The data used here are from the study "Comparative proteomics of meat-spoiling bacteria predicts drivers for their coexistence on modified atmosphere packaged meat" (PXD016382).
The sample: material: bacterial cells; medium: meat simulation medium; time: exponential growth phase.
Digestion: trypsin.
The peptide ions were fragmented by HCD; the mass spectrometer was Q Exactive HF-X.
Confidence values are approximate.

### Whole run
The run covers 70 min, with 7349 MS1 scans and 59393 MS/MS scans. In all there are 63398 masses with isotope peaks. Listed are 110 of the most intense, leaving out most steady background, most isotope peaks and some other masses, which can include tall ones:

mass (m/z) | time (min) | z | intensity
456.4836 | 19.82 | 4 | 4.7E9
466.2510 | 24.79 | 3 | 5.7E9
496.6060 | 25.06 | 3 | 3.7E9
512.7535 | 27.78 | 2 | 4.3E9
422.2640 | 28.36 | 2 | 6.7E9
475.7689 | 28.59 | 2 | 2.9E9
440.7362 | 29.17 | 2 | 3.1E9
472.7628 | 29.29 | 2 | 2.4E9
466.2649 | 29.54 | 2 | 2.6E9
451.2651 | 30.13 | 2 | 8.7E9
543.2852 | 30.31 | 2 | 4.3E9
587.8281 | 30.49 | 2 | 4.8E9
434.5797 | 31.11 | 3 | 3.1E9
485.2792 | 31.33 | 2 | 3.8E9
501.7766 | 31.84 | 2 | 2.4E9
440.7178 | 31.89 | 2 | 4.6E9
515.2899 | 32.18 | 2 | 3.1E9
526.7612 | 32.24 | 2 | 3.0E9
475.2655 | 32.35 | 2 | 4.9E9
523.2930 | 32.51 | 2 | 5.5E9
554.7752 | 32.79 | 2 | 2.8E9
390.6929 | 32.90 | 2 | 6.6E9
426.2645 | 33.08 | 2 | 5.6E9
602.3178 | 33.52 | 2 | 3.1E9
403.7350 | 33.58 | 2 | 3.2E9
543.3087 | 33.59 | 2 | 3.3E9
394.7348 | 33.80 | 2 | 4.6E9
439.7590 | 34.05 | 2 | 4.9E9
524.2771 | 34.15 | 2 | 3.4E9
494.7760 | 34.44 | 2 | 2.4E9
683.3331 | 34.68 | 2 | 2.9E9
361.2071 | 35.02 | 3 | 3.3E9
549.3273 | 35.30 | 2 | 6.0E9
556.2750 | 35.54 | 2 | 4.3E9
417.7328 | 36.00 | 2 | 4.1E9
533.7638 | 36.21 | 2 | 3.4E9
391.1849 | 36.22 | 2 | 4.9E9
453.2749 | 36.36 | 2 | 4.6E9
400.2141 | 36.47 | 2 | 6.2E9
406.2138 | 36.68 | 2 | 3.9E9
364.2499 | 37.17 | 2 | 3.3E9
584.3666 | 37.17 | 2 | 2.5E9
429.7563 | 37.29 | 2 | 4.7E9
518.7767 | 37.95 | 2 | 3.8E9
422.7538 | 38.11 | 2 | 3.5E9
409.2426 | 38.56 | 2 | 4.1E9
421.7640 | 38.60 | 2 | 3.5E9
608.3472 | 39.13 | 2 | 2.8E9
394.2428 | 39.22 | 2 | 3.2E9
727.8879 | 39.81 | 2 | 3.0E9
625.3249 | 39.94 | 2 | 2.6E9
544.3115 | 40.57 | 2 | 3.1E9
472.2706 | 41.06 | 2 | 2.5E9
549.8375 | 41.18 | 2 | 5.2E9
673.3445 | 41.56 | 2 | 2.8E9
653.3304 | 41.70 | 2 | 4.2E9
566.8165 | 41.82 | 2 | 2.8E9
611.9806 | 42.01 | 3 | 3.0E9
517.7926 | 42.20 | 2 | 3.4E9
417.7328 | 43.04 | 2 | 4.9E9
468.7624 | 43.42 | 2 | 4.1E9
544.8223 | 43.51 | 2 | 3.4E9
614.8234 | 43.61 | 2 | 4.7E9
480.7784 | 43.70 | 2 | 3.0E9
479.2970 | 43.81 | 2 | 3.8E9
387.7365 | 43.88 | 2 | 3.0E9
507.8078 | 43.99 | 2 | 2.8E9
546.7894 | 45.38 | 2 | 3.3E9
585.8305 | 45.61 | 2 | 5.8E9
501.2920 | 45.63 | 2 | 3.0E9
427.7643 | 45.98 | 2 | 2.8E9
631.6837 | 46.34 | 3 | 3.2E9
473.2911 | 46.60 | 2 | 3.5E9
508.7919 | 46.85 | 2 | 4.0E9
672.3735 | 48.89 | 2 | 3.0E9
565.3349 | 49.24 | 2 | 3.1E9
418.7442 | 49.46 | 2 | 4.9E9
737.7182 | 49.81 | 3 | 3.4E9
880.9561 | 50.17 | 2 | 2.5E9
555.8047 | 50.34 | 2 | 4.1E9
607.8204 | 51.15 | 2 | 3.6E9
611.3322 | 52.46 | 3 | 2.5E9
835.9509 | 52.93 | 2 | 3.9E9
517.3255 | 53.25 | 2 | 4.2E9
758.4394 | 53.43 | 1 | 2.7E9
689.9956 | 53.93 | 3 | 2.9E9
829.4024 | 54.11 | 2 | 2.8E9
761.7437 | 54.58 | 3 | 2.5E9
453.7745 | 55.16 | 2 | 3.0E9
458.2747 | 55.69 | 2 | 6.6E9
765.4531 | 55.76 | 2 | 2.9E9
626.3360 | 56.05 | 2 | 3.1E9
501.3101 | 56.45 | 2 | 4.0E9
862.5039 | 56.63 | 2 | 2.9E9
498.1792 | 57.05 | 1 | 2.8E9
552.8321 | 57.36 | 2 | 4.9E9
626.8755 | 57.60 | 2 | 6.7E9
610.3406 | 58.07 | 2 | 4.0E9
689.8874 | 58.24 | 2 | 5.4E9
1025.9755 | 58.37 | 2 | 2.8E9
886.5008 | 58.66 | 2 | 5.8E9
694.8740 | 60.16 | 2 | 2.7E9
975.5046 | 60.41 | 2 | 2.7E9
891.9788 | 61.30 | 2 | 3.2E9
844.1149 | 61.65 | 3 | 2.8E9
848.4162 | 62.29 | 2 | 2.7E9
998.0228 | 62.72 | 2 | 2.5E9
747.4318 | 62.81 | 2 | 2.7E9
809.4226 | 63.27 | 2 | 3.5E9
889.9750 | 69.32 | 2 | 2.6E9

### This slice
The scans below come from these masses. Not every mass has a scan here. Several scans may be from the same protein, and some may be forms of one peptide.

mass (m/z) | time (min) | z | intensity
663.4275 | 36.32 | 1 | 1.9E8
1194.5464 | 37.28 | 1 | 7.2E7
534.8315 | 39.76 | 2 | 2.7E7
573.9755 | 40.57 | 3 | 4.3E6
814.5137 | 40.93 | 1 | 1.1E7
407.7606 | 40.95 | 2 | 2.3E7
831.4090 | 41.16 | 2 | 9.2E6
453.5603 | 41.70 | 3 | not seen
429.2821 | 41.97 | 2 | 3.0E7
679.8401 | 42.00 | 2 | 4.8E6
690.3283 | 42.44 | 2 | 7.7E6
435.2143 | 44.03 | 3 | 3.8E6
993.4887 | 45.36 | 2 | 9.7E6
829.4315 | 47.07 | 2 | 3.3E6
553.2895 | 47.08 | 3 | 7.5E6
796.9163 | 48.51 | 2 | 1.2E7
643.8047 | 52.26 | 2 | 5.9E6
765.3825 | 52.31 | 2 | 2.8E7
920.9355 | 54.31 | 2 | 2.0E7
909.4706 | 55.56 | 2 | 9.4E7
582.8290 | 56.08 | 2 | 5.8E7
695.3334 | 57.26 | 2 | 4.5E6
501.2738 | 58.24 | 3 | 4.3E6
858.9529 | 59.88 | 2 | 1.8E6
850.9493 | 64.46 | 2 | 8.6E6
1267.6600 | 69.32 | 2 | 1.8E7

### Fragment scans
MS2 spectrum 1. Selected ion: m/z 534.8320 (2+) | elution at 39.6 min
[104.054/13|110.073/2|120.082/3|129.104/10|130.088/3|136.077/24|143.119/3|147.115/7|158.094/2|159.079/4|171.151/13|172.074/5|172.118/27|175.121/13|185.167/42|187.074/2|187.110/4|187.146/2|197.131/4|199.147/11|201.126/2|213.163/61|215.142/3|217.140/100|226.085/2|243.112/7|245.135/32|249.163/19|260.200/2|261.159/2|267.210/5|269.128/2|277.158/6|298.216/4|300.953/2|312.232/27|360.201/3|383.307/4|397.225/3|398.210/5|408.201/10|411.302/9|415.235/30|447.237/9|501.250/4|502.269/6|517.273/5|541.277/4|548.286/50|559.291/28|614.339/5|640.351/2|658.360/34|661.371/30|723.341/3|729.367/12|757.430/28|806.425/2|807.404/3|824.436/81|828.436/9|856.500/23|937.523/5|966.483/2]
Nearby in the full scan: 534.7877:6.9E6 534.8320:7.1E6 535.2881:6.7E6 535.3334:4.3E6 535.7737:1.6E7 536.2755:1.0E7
Fragment annotation:
- 147.115: y1 +K
- 261.159: y2 +N
- 415.235: y4 +PG
- 502.269: y5 +S
- 559.291: y6 +G
- 658.360: y7 +V
- 757.430: y8 +V
- 856.500: y9 +V
- 213.163: b2 +VL
- 312.232: b3 +V
- 411.302: b4 +V
- 129.104: y1-H2O
- 130.088: y1-NH3
- 397.225: y4-H2O
- 398.210: y4-NH3
- 541.277: y6-H2O
- 640.351: y7-H2O
- 185.167: a2
- 383.307: a4
- 269.128: internal PGN
- 298.216: internal VVV
Candidates:
1) VLVVVGSPGNK (99%)
Probably co-isolated: NGAVDIYYR (2+), giving b2 172.074, y1 175.121, b3 243.112, y3 501.250, y4 614.339, y5 729.367, y6 828.436

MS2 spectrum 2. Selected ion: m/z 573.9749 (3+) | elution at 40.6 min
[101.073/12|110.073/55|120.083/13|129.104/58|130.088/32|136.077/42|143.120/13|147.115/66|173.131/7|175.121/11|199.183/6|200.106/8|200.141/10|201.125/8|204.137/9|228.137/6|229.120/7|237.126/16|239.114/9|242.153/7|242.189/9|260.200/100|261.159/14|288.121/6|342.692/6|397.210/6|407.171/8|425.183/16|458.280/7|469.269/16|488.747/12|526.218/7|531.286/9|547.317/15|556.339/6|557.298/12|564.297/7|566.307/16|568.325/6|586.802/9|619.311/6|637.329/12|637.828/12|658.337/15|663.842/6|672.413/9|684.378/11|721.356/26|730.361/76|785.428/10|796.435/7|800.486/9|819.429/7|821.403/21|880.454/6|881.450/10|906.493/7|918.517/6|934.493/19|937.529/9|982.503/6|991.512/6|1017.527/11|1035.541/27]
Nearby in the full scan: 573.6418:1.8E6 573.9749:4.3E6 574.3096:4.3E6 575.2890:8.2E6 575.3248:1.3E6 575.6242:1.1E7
Fragment annotation:
- 147.115: y1 +K
- 260.200: y2 +I
- 547.317: y5 +TAD
- 684.378: y6 +H
- 342.692: y6^2
- 785.428: y7 +T
- 531.286: y9^2 +YL
- 658.337: b6
- 821.403: b7 +Y
- 934.493: b8 +L
- 1035.541: b9 +T
- 586.802: b10^2 +H
- 637.329: b11^2 +T
- 730.361: b13^2 +AD
- 129.104: y1-H2O
- 130.088: y1-NH3
- 242.189: y2-H2O
- 1017.527: b9-H2O
- 663.842: b12-H2O^2
- 721.356: b13-H2O^2
- 101.073: a2
- 906.493: a8
- 201.125: internal DI-CO
- 229.120: internal DI
- 288.121: internal TAD
- 425.183: internal HTAD
- 110.073: imm. H
- 120.083: imm. F
- 136.077: imm. Y
- 637.828: b11^2 iso1
Candidates:
1) GAFRPEYLTHTADIK as its M+1 isotope (99%)

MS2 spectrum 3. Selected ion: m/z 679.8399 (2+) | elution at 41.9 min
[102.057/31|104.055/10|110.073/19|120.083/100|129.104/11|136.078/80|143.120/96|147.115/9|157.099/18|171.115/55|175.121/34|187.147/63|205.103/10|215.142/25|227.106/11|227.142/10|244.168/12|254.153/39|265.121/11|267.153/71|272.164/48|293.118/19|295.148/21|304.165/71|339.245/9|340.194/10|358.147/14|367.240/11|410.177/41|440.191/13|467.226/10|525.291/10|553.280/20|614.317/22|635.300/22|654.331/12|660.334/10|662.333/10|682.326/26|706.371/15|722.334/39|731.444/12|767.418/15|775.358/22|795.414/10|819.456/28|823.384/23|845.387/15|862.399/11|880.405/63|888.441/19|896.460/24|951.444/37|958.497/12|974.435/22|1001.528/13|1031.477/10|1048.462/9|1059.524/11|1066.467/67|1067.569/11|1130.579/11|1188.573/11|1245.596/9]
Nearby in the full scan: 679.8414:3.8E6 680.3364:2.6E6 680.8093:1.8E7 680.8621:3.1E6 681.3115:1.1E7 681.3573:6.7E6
Fragment annotation:
- 175.121: y1 +R
- 660.334: y5
- 775.358: y6 +D
- 888.441: y7 +I
- 1001.528: y8 +L
- 1130.579: y9 +E
- 614.317: y10^2 +P
- 358.147: b3 +MPE
- 102.057: imm. E
- 104.055: imm. M
- 110.073: imm. H
- 136.078: imm. Y
Candidates:
1) MPELIDNAYHR (99%)
Probably co-isolated: FFDAGTSGGMSGAR (2+), giving b2 295.148, b3 410.177, y7 635.300, y8 722.334, y9 823.384, y10 880.405, y11 951.444, y12 1066.467

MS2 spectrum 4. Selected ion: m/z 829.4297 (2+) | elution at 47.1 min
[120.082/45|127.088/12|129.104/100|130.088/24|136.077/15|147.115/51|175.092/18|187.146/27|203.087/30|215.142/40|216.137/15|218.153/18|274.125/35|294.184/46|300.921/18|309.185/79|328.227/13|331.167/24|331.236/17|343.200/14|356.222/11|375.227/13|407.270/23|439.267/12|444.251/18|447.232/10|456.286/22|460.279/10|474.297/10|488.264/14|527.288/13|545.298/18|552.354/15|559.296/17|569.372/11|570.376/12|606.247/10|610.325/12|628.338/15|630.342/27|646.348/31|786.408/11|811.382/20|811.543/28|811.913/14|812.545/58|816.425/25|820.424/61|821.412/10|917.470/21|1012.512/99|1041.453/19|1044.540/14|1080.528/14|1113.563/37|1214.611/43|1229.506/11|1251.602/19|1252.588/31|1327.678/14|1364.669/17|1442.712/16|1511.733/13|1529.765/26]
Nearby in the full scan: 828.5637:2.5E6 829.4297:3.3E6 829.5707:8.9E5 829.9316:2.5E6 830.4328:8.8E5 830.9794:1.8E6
Fragment annotation:
- 147.115: y1 +K
- 294.184: y2 +F
- 407.270: y3 +L
- 786.408: y6 +SYE
- 1012.512: y8 +PE
- 1113.563: y9 +T
- 1214.611: y10 +T
- 1327.678: y11 +L
- 1442.712: y12 +D
- 1529.765: y13 +S
- 216.137: b2 +KS
- 331.167: b3 +D
- 444.251: b4 +L
- 545.298: b5 +T
- 646.348: b6 +T
- 1251.602: b11
- 1364.669: b12 +L
- 1511.733: b13 +F
- 129.104: y1-H2O
- 130.088: y1-NH3
- 527.288: b5-H2O
- 628.338: b6-H2O
- 820.424: p-H2O^2
- 187.146: internal LT-CO
- 215.142: internal LT
- 606.247: internal PESYE
- 120.082: imm. F
- 136.077: imm. Y
Candidates:
1) KSDLTTPESYELFK (99%)

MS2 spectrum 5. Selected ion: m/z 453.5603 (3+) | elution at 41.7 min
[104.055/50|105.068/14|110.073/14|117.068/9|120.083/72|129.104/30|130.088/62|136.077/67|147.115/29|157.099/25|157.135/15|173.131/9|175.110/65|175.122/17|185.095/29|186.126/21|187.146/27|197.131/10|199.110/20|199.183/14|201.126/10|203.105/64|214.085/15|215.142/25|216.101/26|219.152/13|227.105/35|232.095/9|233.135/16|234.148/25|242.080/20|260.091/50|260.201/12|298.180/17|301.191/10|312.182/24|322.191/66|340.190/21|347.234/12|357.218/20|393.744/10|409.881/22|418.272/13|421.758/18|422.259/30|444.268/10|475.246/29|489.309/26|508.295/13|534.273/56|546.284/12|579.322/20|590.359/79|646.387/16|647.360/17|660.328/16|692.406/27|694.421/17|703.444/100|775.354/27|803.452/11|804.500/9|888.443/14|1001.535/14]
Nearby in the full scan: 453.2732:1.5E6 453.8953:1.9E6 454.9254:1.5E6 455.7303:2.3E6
Same neutral mass as scan 3, at another charge and at about the same time. Shared peaks include that scan's y1, y5, y6, y7 and y8.
Fragment annotation:
- 175.122: y1 +R
- 312.182: y2 +H
- 475.246: y3 +Y
- 546.284: y4 +A
- 660.328: y5 +N
- 775.354: y6 +D
- 888.443: y7 +I
- 1001.535: y8 +L
- 409.881: y10^3 +PE
- 104.055: imm. M
- 110.073: imm. H
- 136.077: imm. Y
Candidates:
1) MPELIDNAYHR (99%)
Probably co-isolated: TTLTAAISK (2+), giving y1 147.115, b2 203.105, y2 234.148, y3 347.234, y4 418.272, y5 489.309, y6 590.359, y7 703.444

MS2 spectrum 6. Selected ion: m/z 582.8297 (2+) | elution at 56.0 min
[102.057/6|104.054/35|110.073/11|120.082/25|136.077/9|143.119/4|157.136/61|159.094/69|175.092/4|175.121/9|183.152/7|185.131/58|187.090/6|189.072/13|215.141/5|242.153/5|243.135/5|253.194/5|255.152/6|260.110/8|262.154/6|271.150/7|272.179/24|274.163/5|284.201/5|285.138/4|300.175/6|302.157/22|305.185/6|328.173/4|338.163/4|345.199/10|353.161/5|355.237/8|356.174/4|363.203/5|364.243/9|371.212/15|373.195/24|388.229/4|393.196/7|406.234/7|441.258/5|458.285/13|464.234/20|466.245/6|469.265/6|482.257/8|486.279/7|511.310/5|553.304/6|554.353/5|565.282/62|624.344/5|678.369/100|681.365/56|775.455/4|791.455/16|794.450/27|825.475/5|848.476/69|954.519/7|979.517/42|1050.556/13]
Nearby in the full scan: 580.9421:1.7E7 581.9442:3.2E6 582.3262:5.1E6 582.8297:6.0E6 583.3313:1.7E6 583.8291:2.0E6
Fragment annotation:
- 305.185: y3 +GTK
- 406.234: y4 +T
- 553.304: y5 +F
- 624.344: y6 +A
- 681.365: y7 +G
- 794.450: y8 +I
- 185.131: b2 +AL
- 371.212: b3 +W
- 482.257: y9-NH3^2
- 157.136: a2
- 242.153: internal IGA
- 120.082: imm. F
- 159.094: imm. W
Candidates:
1) ALWIGAFTGTK (99%)

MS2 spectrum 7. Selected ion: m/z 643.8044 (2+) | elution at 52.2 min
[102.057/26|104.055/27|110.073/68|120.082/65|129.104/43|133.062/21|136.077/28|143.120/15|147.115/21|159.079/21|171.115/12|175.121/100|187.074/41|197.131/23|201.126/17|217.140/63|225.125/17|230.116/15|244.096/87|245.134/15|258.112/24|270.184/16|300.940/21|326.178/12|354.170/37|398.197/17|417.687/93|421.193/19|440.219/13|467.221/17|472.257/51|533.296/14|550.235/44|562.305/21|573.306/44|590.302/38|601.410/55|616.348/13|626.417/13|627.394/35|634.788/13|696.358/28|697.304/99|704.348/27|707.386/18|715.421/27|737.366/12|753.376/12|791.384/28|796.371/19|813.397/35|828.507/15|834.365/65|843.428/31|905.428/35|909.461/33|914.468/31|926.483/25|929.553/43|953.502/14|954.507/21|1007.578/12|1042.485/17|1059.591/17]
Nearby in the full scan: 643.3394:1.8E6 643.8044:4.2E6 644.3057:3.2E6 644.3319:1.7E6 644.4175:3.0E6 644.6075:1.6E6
Fragment annotation:
- 175.121: y1 +R
- 421.193: y3 +MD
- 550.235: y4 +E
- 697.304: y5 +F
- 834.365: y6 +H
- 417.687: y6^2
- 467.221: y7^2 +V
- 225.125: b2 +(pyro)-QL
- 354.170: b3 +E
- 590.302: b5 +VH
- 737.366: b6 +F
- 197.131: a2
- 326.178: a3
- 562.305: a5
- 102.057: imm. E
- 104.055: imm. M
- 110.073: imm. H
- 120.082: imm. F
Candidates:
1) (pyro)-QLEVHFEMDR (99%)
Probably co-isolated: QFSHLEAIVNSMTPAER (3+), giving y4 472.257, y5 573.306, y6 704.348, y7 791.384, b7 813.397, y8 905.428, b8 926.483

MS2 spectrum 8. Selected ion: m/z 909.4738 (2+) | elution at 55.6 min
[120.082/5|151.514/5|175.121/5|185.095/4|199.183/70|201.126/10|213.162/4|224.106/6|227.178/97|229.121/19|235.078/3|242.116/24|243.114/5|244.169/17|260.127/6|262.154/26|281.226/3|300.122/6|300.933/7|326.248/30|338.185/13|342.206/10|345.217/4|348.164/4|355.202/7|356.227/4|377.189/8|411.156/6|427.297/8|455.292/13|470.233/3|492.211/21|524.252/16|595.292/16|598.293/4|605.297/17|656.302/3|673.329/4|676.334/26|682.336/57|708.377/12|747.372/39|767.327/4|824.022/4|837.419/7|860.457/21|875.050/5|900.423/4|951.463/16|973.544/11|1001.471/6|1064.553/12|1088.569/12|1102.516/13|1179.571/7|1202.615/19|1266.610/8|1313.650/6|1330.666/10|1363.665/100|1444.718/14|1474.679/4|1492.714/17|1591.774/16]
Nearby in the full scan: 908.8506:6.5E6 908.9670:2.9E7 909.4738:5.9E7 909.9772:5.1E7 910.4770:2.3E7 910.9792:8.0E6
Fragment annotation:
- 175.121: y1 +R
- 338.185: y2 +Y
- 524.252: y4 +GE
- 595.292: y5 +A
- 708.377: y6 +L
- 837.419: y7 +E
- 951.463: y8 +N
- 1064.553: y9 +L
- 1179.571: y10 +D
- 1266.610: y11 +S
- 1363.665: y12 +P
- 682.336: y12^2
- 1492.714: y13 +E
- 1591.774: y14 +V
- 227.178: b2 +LI
- 326.248: b3 +V
- 455.292: b4 +E
- 673.329: y12-H2O^2
- 199.183: a2
- 427.297: a4
- 185.095: internal PS
- 201.126: internal VE-CO
- 213.162: internal IV
- 229.121: internal VE
- 300.122: internal PSD
- 342.206: internal IVE
Candidates:
1) LIVEPSDLNELAGEYR (90%)

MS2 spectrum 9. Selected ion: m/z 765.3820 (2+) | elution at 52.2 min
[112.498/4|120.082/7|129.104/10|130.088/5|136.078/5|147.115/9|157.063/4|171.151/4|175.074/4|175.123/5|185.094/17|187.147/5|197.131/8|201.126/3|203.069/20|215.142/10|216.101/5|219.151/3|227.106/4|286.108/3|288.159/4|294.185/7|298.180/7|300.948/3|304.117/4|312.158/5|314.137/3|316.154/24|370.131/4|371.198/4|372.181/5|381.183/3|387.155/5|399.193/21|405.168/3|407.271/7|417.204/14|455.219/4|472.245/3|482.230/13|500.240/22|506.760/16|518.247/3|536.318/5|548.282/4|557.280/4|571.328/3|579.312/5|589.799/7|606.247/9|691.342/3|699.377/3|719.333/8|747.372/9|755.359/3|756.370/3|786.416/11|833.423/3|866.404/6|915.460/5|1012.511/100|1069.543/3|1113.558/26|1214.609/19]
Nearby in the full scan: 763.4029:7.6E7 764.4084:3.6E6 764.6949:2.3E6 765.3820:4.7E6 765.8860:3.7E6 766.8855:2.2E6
Compared with scan 4, the neutral mass is about 128.10 Da lighter. Recurring here: that scan's y1, y2, y3, y6, y8, y9 and y10. Shifted by that mass: that scan's b3 to 203.069 (b2 here), b4 to 316.154 (b3 here), b5 to 417.204 (b4 here), b6 to 518.247 (b5 here).
Fragment annotation:
- 147.115: y1 +K
- 294.185: y2 +F
- 407.271: y3 +L
- 536.318: y4 +E
- 699.377: y5 +Y
- 786.416: y6 +S
- 915.460: y7 +E
- 1012.511: y8 +P
- 506.760: y8^2
- 1113.558: y9 +T
- 557.280: y9^2
- 1214.609: y10 +T
- 203.069: b2 +SD
- 316.154: b3 +L
- 417.204: b4 +T
- 518.247: b5 +T
- 129.104: y1-H2O
- 130.088: y1-NH3
- 548.282: y9-H2O^2
- 399.193: b4-H2O
- 500.240: b5-H2O
- 175.074: a2
- 288.159: a3
- 756.370: p-H2O^2
- 187.147: internal LT-CO
- 197.131: internal LT-H2O
- 215.142: internal LT
- 227.106: internal PE
- 314.137: internal PES
- 606.247: internal PESYE
- 719.333: internal PESYEL
- 120.082: imm. F
- 136.078: imm. Y
Candidates:
1) SDLTTPESYELFK (99%)

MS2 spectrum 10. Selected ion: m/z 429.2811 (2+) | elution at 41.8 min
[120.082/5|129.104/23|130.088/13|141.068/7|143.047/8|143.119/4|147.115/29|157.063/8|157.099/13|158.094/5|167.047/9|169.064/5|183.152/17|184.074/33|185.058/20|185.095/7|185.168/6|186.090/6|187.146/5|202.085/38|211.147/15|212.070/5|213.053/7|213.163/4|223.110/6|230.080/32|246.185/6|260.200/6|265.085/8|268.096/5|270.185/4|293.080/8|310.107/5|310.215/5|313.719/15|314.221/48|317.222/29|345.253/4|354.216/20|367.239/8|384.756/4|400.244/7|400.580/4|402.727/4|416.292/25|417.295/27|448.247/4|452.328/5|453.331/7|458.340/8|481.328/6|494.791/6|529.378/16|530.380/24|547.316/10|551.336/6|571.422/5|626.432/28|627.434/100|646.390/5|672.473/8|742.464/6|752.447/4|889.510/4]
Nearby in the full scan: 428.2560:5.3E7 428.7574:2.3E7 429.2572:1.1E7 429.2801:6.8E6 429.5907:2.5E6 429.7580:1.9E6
Fragment annotation:
- 147.115: y1 +K
- 246.185: y2 +V
- 345.253: y3 +V
- 458.340: y4 +L
- 571.422: y5 +L
- 672.473: y6 +T
- 186.090: b2 +AN
- 129.104: y1-H2O
- 130.088: y1-NH3
- 384.756: y7-H2O^2
- 169.064: b2-NH3
- 158.094: a2
Candidates:
1) ANTLLVVK (90%)
Probably co-isolated: NDPLVGLK (2+), giving b2 230.080, y2 260.200, y3 317.222, y4 416.292, y5 529.378, y6 626.432

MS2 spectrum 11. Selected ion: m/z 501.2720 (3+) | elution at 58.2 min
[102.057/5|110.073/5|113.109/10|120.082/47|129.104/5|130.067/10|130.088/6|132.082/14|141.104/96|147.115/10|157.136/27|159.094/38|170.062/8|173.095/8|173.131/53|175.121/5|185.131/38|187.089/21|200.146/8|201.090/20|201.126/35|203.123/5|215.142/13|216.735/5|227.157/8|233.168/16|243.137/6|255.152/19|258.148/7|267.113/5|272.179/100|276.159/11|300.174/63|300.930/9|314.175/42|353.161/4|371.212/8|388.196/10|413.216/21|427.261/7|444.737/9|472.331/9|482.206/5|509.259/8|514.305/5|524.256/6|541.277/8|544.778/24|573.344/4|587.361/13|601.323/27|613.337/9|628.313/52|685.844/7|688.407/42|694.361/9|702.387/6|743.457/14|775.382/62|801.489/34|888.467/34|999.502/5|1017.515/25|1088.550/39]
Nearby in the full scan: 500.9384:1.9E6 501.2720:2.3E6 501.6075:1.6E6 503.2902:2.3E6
Fragment annotation:
- 147.115: y1 +K
- 276.159: y2 +E
- 413.216: y3 +H
- 541.277: y4 +Q
- 628.313: y5 +S
- 775.382: y6 +F
- 388.196: y6^2
- 888.467: y7 +L
- 444.737: y7^2
- 1017.515: y8 +E
- 509.259: y8^2
- 1088.550: y9 +A
- 544.778: y9^2
- 601.323: y10^2 +L
- 694.361: y11^2 +W
- 300.174: b2 +IW
- 613.337: b5 +LAE
- 129.104: y1-H2O
- 130.088: y1-NH3
- 258.148: y2-H2O
- 524.256: y4-NH3
- 999.502: y8-H2O
- 685.844: y11-NH3^2
- 272.179: a2
- 157.136: internal LA-CO
- 173.095: internal AE-CO
- 185.131: internal LA
- 201.090: internal AE
- 215.142: internal EL-CO
- 243.137: internal EL
- 267.113: internal HE
- 314.175: internal LAE
- 353.161: internal SQH
- 371.212: internal WLA
- 427.261: internal LAEL
- 482.206: internal SQHE
- 102.057: imm. E
- 110.073: imm. H
- 120.082: imm. F
- 159.094: imm. W
Candidates:
1) IWLAELFSQHEK as its M+1 isotope (99%)

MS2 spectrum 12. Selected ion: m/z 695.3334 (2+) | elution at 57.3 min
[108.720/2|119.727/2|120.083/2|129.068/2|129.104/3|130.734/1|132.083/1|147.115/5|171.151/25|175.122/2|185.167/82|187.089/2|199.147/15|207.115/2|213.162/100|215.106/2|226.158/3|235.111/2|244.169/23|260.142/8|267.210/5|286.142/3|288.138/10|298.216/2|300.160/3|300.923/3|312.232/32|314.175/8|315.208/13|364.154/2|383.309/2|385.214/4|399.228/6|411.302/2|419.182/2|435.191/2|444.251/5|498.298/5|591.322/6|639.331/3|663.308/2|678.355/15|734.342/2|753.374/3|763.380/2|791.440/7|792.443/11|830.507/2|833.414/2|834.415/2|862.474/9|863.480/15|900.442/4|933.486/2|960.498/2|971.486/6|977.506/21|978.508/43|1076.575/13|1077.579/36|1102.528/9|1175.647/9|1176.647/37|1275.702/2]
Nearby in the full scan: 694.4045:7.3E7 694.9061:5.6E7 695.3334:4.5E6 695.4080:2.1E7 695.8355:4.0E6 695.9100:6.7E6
Fragment annotation:
- 175.122: y1 +R
- 639.331: y5
- 753.374: y6 +N
- 900.442: y7 +F
- 971.486: y8 +A
- 1102.528: y9 +M
- 288.138: b2 +TW
- 419.182: b3 +M
- 260.142: a2
- 120.083: imm. F
Candidates:
1) TWMAFNGPYFR (90%)
Probably co-isolated: LVVVDALSFEAPK (2+), giving y1 147.115, b2 213.162, y2 244.169, b3 312.232, y3 315.208, b4 411.302, y4 444.251, y5 591.322, y6 678.355, y7 791.440, y8 862.474, y9 977.506, y10 1076.575, y11 1175.647

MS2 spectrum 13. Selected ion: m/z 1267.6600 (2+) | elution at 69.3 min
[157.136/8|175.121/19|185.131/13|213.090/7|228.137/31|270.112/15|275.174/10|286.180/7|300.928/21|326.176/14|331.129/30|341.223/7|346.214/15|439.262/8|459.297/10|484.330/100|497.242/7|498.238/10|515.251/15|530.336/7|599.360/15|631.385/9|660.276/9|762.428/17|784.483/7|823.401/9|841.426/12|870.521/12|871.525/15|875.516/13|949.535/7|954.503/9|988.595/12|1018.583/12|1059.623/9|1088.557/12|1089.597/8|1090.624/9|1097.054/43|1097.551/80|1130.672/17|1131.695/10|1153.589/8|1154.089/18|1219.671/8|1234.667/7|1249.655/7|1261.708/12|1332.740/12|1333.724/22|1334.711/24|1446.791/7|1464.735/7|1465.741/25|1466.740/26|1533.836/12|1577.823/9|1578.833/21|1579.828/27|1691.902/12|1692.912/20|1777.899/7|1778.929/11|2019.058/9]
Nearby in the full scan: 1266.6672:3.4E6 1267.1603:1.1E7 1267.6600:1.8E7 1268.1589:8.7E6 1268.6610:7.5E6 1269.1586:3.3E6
Fragment annotation:
- 275.174: y3 +GAK
- 346.214: y4 +A
- 459.297: y5 +L
- 530.336: y6 +A
- 631.385: y7 +T
- 762.428: y8 +M
- 875.516: y9 +I
- 988.595: y10 +L
- 1059.623: y11 +A
- 1130.672: y12 +A
- 1261.708: y13 +M
- 1332.740: y14 +A
- 1446.791: y15 +N
- 1533.836: y16 +S
- 1097.054: y22^2
- 1153.589: y23^2 +L
- 228.137: b2 +LN
- 341.223: b3 +L
- 1088.557: y22-NH3^2
- 270.112: internal PGD
- 286.180: internal TAL
- 331.129: internal NES
- 1097.551: y22^2 iso1
- 1154.089: y23^2 iso1
Candidates:
1) LNLPGDFNESNAMAALIMTALAGAK as its M+1 isotope (80%)
2) LNLPGDFN(deam)ESNAMAALIMTALAGAK (15%)

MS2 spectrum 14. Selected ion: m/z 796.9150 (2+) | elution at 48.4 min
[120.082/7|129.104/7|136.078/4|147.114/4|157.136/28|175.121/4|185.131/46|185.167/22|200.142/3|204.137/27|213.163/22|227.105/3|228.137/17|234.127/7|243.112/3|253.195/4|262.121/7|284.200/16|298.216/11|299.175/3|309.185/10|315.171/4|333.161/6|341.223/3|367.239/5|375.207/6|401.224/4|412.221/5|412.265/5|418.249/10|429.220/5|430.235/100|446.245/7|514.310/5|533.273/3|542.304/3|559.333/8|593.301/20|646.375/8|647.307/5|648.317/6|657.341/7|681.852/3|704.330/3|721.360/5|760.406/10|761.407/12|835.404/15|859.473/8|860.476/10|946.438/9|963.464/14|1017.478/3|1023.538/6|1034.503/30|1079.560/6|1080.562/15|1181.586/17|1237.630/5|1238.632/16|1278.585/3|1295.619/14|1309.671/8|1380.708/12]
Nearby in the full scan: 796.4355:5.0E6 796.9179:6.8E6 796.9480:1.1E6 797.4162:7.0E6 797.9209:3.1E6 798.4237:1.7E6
Fragment annotation:
- 147.114: y1 +K
- 204.137: y2 +G
- 430.235: y4 +PE
- 593.301: y5 +Y
- 721.360: y6 +Q
- 835.404: y7 +N
- 963.464: y8 +Q
- 1034.503: y9 +A
- 1295.619: y11 +NF
- 648.317: y11^2
- 185.131: b2 +AL
- 298.216: b3 +L
- 412.265: b4 +N
- 559.333: b5 +F
- 129.104: y1-H2O
- 315.171: y3-H2O
- 412.221: y4-H2O
- 704.330: y6-NH3
- 946.438: y8-NH3
- 1017.478: y9-NH3
- 1278.585: y11-NH3
- 542.304: b5-NH3
- 157.136: a2
- 200.142: internal LN-CO
- 227.105: internal PE
- 228.137: internal LN
- 234.127: internal NF-CO
- 243.112: internal QN
- 262.121: internal NF
- 333.161: internal NFA
- 341.223: internal LLN
- 375.207: internal LNF
- 446.245: internal LNFA
- 120.082: imm. F
- 136.078: imm. Y
Candidates:
1) ALLNFAQNQYPEGK (99%)
Probably co-isolated: IVAAGTGYVLNDGSVR (2+), giving y1 175.121, b2 213.163, b3 284.200, y4 418.249, y5 533.273, y7 760.406, y8 859.473, y10 1079.560, y12 1237.630

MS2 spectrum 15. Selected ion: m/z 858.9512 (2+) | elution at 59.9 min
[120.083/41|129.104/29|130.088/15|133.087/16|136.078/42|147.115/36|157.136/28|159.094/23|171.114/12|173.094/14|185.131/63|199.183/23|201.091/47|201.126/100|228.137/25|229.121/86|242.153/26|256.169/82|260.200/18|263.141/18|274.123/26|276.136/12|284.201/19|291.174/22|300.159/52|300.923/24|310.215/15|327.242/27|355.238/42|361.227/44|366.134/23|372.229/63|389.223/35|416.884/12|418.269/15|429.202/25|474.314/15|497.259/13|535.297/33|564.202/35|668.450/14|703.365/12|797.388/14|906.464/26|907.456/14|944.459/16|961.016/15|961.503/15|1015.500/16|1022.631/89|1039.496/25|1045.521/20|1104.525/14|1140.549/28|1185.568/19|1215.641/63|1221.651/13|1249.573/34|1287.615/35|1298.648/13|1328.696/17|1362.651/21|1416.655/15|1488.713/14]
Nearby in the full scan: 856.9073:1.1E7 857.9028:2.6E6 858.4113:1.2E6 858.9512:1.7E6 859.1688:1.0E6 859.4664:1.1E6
Fragment annotation:
- 147.115: y1 +K
- 372.229: y3 +PQ
- 535.297: y4 +Y
- 797.388: y6 +FD
- 944.459: y7 +F
- 1015.500: y8 +A
- 1249.573: y10 +SM(ox)
- 1362.651: y11 +L
- 185.131: b2 +AL
- 256.169: b3 +A
- 355.238: b4 +V
- 129.104: y1-H2O
- 130.088: y1-NH3
- 1185.568: y10-CH4SO
- 1298.648: y11-CH4SO
- 157.136: a2
- 327.242: a4
- 284.201: internal LAV
- 120.083: imm. F
- 136.078: imm. Y
Candidates:
1) ALAVLSM(ox)AFFDYPQK (99%)

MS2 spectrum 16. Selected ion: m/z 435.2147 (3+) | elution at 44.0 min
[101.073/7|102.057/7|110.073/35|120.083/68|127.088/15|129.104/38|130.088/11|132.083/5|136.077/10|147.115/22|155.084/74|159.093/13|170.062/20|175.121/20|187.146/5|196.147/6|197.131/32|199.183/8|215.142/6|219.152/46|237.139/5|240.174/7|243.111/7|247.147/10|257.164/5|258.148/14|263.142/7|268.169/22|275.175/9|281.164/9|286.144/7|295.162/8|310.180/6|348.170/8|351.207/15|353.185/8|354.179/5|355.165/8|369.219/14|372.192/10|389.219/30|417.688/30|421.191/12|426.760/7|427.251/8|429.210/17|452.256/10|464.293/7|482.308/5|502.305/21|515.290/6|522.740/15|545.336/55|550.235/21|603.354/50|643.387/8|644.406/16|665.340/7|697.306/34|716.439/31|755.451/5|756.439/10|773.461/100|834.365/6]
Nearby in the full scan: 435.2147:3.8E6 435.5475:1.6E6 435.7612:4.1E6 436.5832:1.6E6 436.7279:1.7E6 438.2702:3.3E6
Compared with scan 7, the neutral mass is about 17.03 Da heavier. The peaks in common include that scan's y1, y3, y4, y5, y6 and y6^2.
Fragment annotation:
- 175.121: y1 +R
- 421.191: y3 +MD
- 550.235: y4 +E
- 697.306: y5 +F
- 834.365: y6 +H
- 417.688: y6^2
- 522.740: y8-H2O^2
- 353.185: b3-H2O
- 452.256: b4-H2O
- 295.162: b5-H2O^2
- 101.073: a1
- 429.210: p-H2O^3
- 102.057: imm. E
- 110.073: imm. H
- 120.083: imm. F
Candidates:
1) QLEVHFEMDR (99%)

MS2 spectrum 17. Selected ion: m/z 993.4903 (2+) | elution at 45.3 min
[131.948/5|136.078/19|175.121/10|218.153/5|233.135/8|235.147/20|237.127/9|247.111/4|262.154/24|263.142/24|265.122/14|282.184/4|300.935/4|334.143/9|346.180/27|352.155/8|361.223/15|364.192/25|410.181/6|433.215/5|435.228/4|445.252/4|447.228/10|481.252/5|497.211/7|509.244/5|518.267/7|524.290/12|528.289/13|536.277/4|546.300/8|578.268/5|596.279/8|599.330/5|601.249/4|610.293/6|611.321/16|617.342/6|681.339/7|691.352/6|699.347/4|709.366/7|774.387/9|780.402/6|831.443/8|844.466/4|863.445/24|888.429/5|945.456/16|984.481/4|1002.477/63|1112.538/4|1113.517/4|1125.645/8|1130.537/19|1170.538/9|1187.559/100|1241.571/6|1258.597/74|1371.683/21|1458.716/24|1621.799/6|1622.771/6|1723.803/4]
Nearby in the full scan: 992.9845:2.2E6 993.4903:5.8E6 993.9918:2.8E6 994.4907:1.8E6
Fragment annotation:
- 175.121: y1 +R
- 262.154: y2 +S
- 361.223: y3 +V
- 524.290: y4 +Y
- 611.321: y5 +S
- 774.387: y6 +Y
- 888.429: y7 +N
- 945.456: y8 +G
- 1002.477: y9 +G
- 1130.537: y10 +Q
- 1187.559: y11 +G
- 1258.597: y12 +A
- 1371.683: y13 +L
- 1458.716: y14 +S
- 263.142: b2 +VY
- 364.192: b3 +T
- 1723.803: b16
- 1113.517: y10-NH3
- 1170.538: y11-NH3
- 1241.571: y12-NH3
- 346.180: b3-H2O
- 509.244: b4-H2O
- 596.279: b5-H2O
- 709.366: b6-H2O
- 780.402: b7-H2O
- 235.147: a2
- 984.481: p-NH3^2
- 237.127: internal YT-CO
- 247.111: internal YT-H2O
- 265.122: internal YT
- 334.143: internal TYS-H2O
- 352.155: internal TYS
- 435.228: internal YSLA
- 136.078: imm. Y
Candidates:
1) VYTYSLAGQGGNYSYVSR as its M+1 isotope (99%)

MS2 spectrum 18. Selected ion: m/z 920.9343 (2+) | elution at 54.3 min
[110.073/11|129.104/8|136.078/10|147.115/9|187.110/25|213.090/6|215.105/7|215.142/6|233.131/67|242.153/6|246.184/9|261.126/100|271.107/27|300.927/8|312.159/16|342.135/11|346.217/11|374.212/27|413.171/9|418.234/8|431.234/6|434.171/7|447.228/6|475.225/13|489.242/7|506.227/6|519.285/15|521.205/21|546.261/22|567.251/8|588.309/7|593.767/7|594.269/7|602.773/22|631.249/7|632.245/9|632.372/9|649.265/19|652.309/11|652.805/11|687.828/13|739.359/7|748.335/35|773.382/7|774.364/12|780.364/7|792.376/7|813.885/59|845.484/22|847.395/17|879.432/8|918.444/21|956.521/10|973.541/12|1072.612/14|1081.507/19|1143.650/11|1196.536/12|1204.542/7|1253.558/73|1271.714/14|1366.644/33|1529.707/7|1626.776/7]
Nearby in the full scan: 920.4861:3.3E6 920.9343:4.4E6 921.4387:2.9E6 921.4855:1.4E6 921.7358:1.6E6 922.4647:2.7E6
Fragment annotation:
- 271.107: y2 +HD
- 434.171: y3 +Y
- 521.205: y4 +S
- 649.265: y5 +Q
- 748.335: y6 +V
- 918.444: y8 +AV
- 1081.507: y9 +Y
- 1196.536: y10 +D
- 1253.558: y11 +G
- 1366.644: y12 +I
- 1529.707: y13 +Y
- 1626.776: y14 +P
- 813.885: y14^2
- 215.105: b2 +DV
- 312.159: b3 +P
- 475.225: b4 +Y
- 588.309: b5 +I
- 631.249: y5-H2O
- 187.110: a2
- 447.228: a4
- 233.131: internal PY-CO
- 261.126: internal PY
- 374.212: internal PYI
- 431.234: internal PYIG
- 546.261: internal PYIGD
- 110.073: imm. H
- 136.078: imm. Y
Candidates:
1) DVPYIGDYAVVQSYHD (99%)

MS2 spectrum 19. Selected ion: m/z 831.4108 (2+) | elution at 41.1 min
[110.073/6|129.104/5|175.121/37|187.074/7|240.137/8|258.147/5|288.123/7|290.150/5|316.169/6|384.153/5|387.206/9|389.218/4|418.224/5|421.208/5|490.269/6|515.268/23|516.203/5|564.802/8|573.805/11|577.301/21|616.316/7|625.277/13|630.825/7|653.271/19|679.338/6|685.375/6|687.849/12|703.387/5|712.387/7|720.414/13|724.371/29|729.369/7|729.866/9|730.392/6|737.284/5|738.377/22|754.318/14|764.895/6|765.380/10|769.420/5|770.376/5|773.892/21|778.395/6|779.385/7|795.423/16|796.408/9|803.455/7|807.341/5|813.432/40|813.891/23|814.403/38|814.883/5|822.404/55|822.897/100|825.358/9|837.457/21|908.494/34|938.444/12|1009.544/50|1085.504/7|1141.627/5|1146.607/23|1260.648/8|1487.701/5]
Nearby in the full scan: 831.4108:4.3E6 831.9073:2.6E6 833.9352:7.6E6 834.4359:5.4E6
Fragment annotation:
- 175.121: y1 +R
- 290.150: y2 +D
- 389.218: y3 +V
- 490.269: y4 +T
- 577.301: y5 +S
- 724.371: y6 +F
- 837.457: y7 +L
- 908.494: y8 +A
- 1009.544: y9 +T
- 1146.607: y10 +H
- 573.805: y10^2
- 1260.648: y11 +N
- 630.825: y11^2
- 687.849: y12^2 +N
- 738.377: y13^2 +T
- 773.892: y14^2 +A
- 187.074: b2 +DA
- 288.123: b3 +T
- 653.271: b6 +NNH
- 754.318: b7 +T
- 825.358: b8 +A
- 938.444: b9 +L
- 1085.504: b10 +F
- 1487.701: b14
- 564.802: y10-H2O^2
- 679.338: y12-NH3^2
- 729.369: y13-H2O^2
- 729.866: y13-NH3^2
- 764.895: y14-H2O^2
- 765.380: y14-NH3^2
- 384.153: b4-H2O
- 807.341: b8-H2O
- 625.277: a6
- 822.404: p-H2O^2
- 822.897: p-NH3^2
- 110.073: imm. H
Candidates:
1) DATNNHTALFSTVDR (99%)

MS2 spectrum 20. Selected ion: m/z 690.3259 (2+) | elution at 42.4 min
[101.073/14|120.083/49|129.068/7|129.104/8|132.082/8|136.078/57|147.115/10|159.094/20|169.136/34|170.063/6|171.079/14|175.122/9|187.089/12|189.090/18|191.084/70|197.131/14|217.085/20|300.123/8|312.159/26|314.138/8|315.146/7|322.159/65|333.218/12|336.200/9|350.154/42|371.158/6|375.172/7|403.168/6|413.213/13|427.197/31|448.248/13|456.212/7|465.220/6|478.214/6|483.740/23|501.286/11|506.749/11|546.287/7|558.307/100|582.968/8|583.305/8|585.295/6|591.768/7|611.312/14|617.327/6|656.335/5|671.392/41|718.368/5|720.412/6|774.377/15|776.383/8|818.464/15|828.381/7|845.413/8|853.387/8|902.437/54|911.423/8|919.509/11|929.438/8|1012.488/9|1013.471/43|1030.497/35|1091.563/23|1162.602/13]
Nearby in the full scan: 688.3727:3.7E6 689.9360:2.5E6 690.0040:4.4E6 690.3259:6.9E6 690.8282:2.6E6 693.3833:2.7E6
Fragment annotation:
- 147.115: y1 +K
- 333.218: y3 +SV
- 448.248: y4 +D
- 611.312: y5 +Y
- 774.377: y6 +Y
- 845.413: y7 +A
- 902.437: y8 +G
- 1030.497: y9 +Q
- 350.154: b2 +YW
- 478.214: b3 +Q
- 129.104: y1-H2O
- 828.381: y7-NH3
- 1012.488: y9-H2O
- 1013.471: y9-NH3
- 506.749: y9-H2O^2
- 322.159: a2
- 101.073: imm. Q
- 136.078: imm. Y
- 159.094: imm. W
Candidates:
1) YWQGAYYDSVK (99%)

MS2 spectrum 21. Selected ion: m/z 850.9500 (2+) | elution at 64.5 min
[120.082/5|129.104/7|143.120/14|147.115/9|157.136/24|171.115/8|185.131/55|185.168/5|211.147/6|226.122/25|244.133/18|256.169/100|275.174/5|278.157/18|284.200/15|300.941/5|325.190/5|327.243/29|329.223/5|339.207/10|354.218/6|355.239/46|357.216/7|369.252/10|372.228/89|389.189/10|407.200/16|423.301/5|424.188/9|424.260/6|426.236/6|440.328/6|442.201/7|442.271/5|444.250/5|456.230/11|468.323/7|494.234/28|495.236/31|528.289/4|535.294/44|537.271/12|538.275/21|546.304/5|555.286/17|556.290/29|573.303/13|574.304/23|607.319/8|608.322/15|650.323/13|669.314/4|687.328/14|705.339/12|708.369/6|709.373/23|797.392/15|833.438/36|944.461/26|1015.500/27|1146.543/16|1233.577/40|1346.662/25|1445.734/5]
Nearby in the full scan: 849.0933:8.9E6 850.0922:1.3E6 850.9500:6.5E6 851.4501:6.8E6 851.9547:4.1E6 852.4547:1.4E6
Compared with scan 15, the neutral mass is about 16.00 Da lighter. Shared peaks include scan 15's b3, b4, y1, y3, y4, y6, y7 and y8. Shifted by that mass: that scan's y10 to 1233.577, y11 to 1346.662.
Fragment annotation:
- 147.115: y1 +K
- 275.174: y2 +Q
- 372.228: y3 +P
- 535.294: y4 +Y
- 650.323: y5 +D
- 797.392: y6 +F
- 944.461: y7 +F
- 1015.500: y8 +A
- 1146.543: y9 +M
- 1233.577: y10 +S
- 1346.662: y11 +L
- 1445.734: y12 +V
- 185.131: b2 +AL
- 256.169: b3 +A
- 355.239: b4 +V
- 468.323: b5 +L
- 129.104: y1-H2O
- 354.218: y3-H2O
- 157.136: a2
- 327.243: a4
- 440.328: a5
- 143.120: internal AV-CO
- 171.115: internal AV
- 226.122: internal PQ
- 284.200: internal LAV
- 389.189: internal YPQ
- 120.082: imm. F
Candidates:
1) ALAVLSMAFFDYPQK (99%)

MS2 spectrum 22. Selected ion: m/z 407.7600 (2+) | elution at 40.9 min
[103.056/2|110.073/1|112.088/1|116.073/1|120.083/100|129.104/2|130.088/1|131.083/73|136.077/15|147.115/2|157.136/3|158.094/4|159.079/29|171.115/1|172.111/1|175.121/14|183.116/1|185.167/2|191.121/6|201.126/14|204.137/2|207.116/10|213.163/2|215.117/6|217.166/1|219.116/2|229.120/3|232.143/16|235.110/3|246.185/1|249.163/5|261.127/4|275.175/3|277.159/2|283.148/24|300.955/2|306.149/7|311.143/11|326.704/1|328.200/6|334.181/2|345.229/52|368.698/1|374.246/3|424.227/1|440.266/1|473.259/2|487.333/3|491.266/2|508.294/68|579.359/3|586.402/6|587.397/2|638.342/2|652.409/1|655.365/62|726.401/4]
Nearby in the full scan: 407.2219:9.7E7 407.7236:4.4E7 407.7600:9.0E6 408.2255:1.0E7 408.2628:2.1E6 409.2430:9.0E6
Fragment annotation:
- 147.115: y1 +K
- 204.137: y2 +G
- 275.175: y3 +A
- 374.246: y4 +V
- 487.333: y5 +I
- 586.402: y6 +V
- 229.120: b2 +DI
- 129.104: y1-H2O
- 130.088: y1-NH3
- 201.126: a2
Candidates:
1) DIVIVAGK (85%)
Probably co-isolated: SAFYIGR (2+), giving b2 159.079, y1 175.121, y2 232.143, b3 306.149, y3 345.229, y4 508.294, y5 655.365, y6 726.401

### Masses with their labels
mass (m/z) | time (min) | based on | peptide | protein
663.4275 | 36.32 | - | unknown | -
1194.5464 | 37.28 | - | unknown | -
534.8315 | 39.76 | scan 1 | VLVVVGSPGNK | murE
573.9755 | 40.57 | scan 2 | GAFRPEYLTHTADIK as its M+1 isotope | murE
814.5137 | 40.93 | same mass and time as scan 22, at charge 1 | DIVIVAGK | murE
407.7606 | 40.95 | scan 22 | DIVIVAGK | murE
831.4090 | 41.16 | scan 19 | DATNNHTALFSTVDR | murE
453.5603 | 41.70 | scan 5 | MPELIDNAYHR | Acetyltransferase, GNAT family (A0ABP2B7C4)
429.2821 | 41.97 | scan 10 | ANTLLVVK | murE
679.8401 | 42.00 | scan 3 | MPELIDNAYHR | Acetyltransferase, GNAT family (A0ABP2B7C4)
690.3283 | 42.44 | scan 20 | YWQGAYYDSVK | Acetyltransferase, GNAT family (A0ABP2B7C4)
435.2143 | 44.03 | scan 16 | QLEVHFEMDR | murE
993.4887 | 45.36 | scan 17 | VYTYSLAGQGGNYSYVSR as its M+1 isotope | murE
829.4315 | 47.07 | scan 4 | KSDLTTPESYELFK | murE
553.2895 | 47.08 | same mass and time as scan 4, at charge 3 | KSDLTTPESYELFK | murE
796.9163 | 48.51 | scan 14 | ALLNFAQNQYPEGK | murE
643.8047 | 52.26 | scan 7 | (pyro)-QLEVHFEMDR | murE
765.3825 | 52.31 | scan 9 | SDLTTPESYELFK | murE
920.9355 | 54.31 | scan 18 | DVPYIGDYAVVQSYHD | murE
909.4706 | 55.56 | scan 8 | LIVEPSDLNELAGEYR | murE
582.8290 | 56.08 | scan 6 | ALWIGAFTGTK | murE
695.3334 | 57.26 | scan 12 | TWMAFNGPYFR | Acetyltransferase, GNAT family (A0ABP2B7C4)
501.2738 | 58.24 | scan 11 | IWLAELFSQHEK as its M+1 isotope | Acetyltransferase, GNAT family (A0ABP2B7C4)
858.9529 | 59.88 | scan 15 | ALAVLSM(ox)AFFDYPQK | murE
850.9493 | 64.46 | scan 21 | ALAVLSMAFFDYPQK | murE
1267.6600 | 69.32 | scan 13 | LNLPGDFNESNAMAALIMTALAGAK as its M+1 isotope (uncertain) | murE

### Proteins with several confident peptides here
- Scans 1, 2, 4, 6, 7, 8, 9, 10, 13, 14, 15, 16, 17, 18, 19, 21 and 22: 15 peptides of UDP-N-acetylmuramyl-tripeptide synthetase (murE, A0A9Q3SX47). These scans cover residues 40-62, 85-110, 125-139, 150-163, 256-273, 282-322, 363-387, 433-442, 457-464 and 476-491 of its 491 residues.
- Scans 3, 5, 11, 12 and 20: 4 peptides of Acetyltransferase, GNAT family (C122C_1409, A0ABP2B7C4). These scans cover residues 28-38, 51-61, 109-120 and 155-165 of its 174 residues.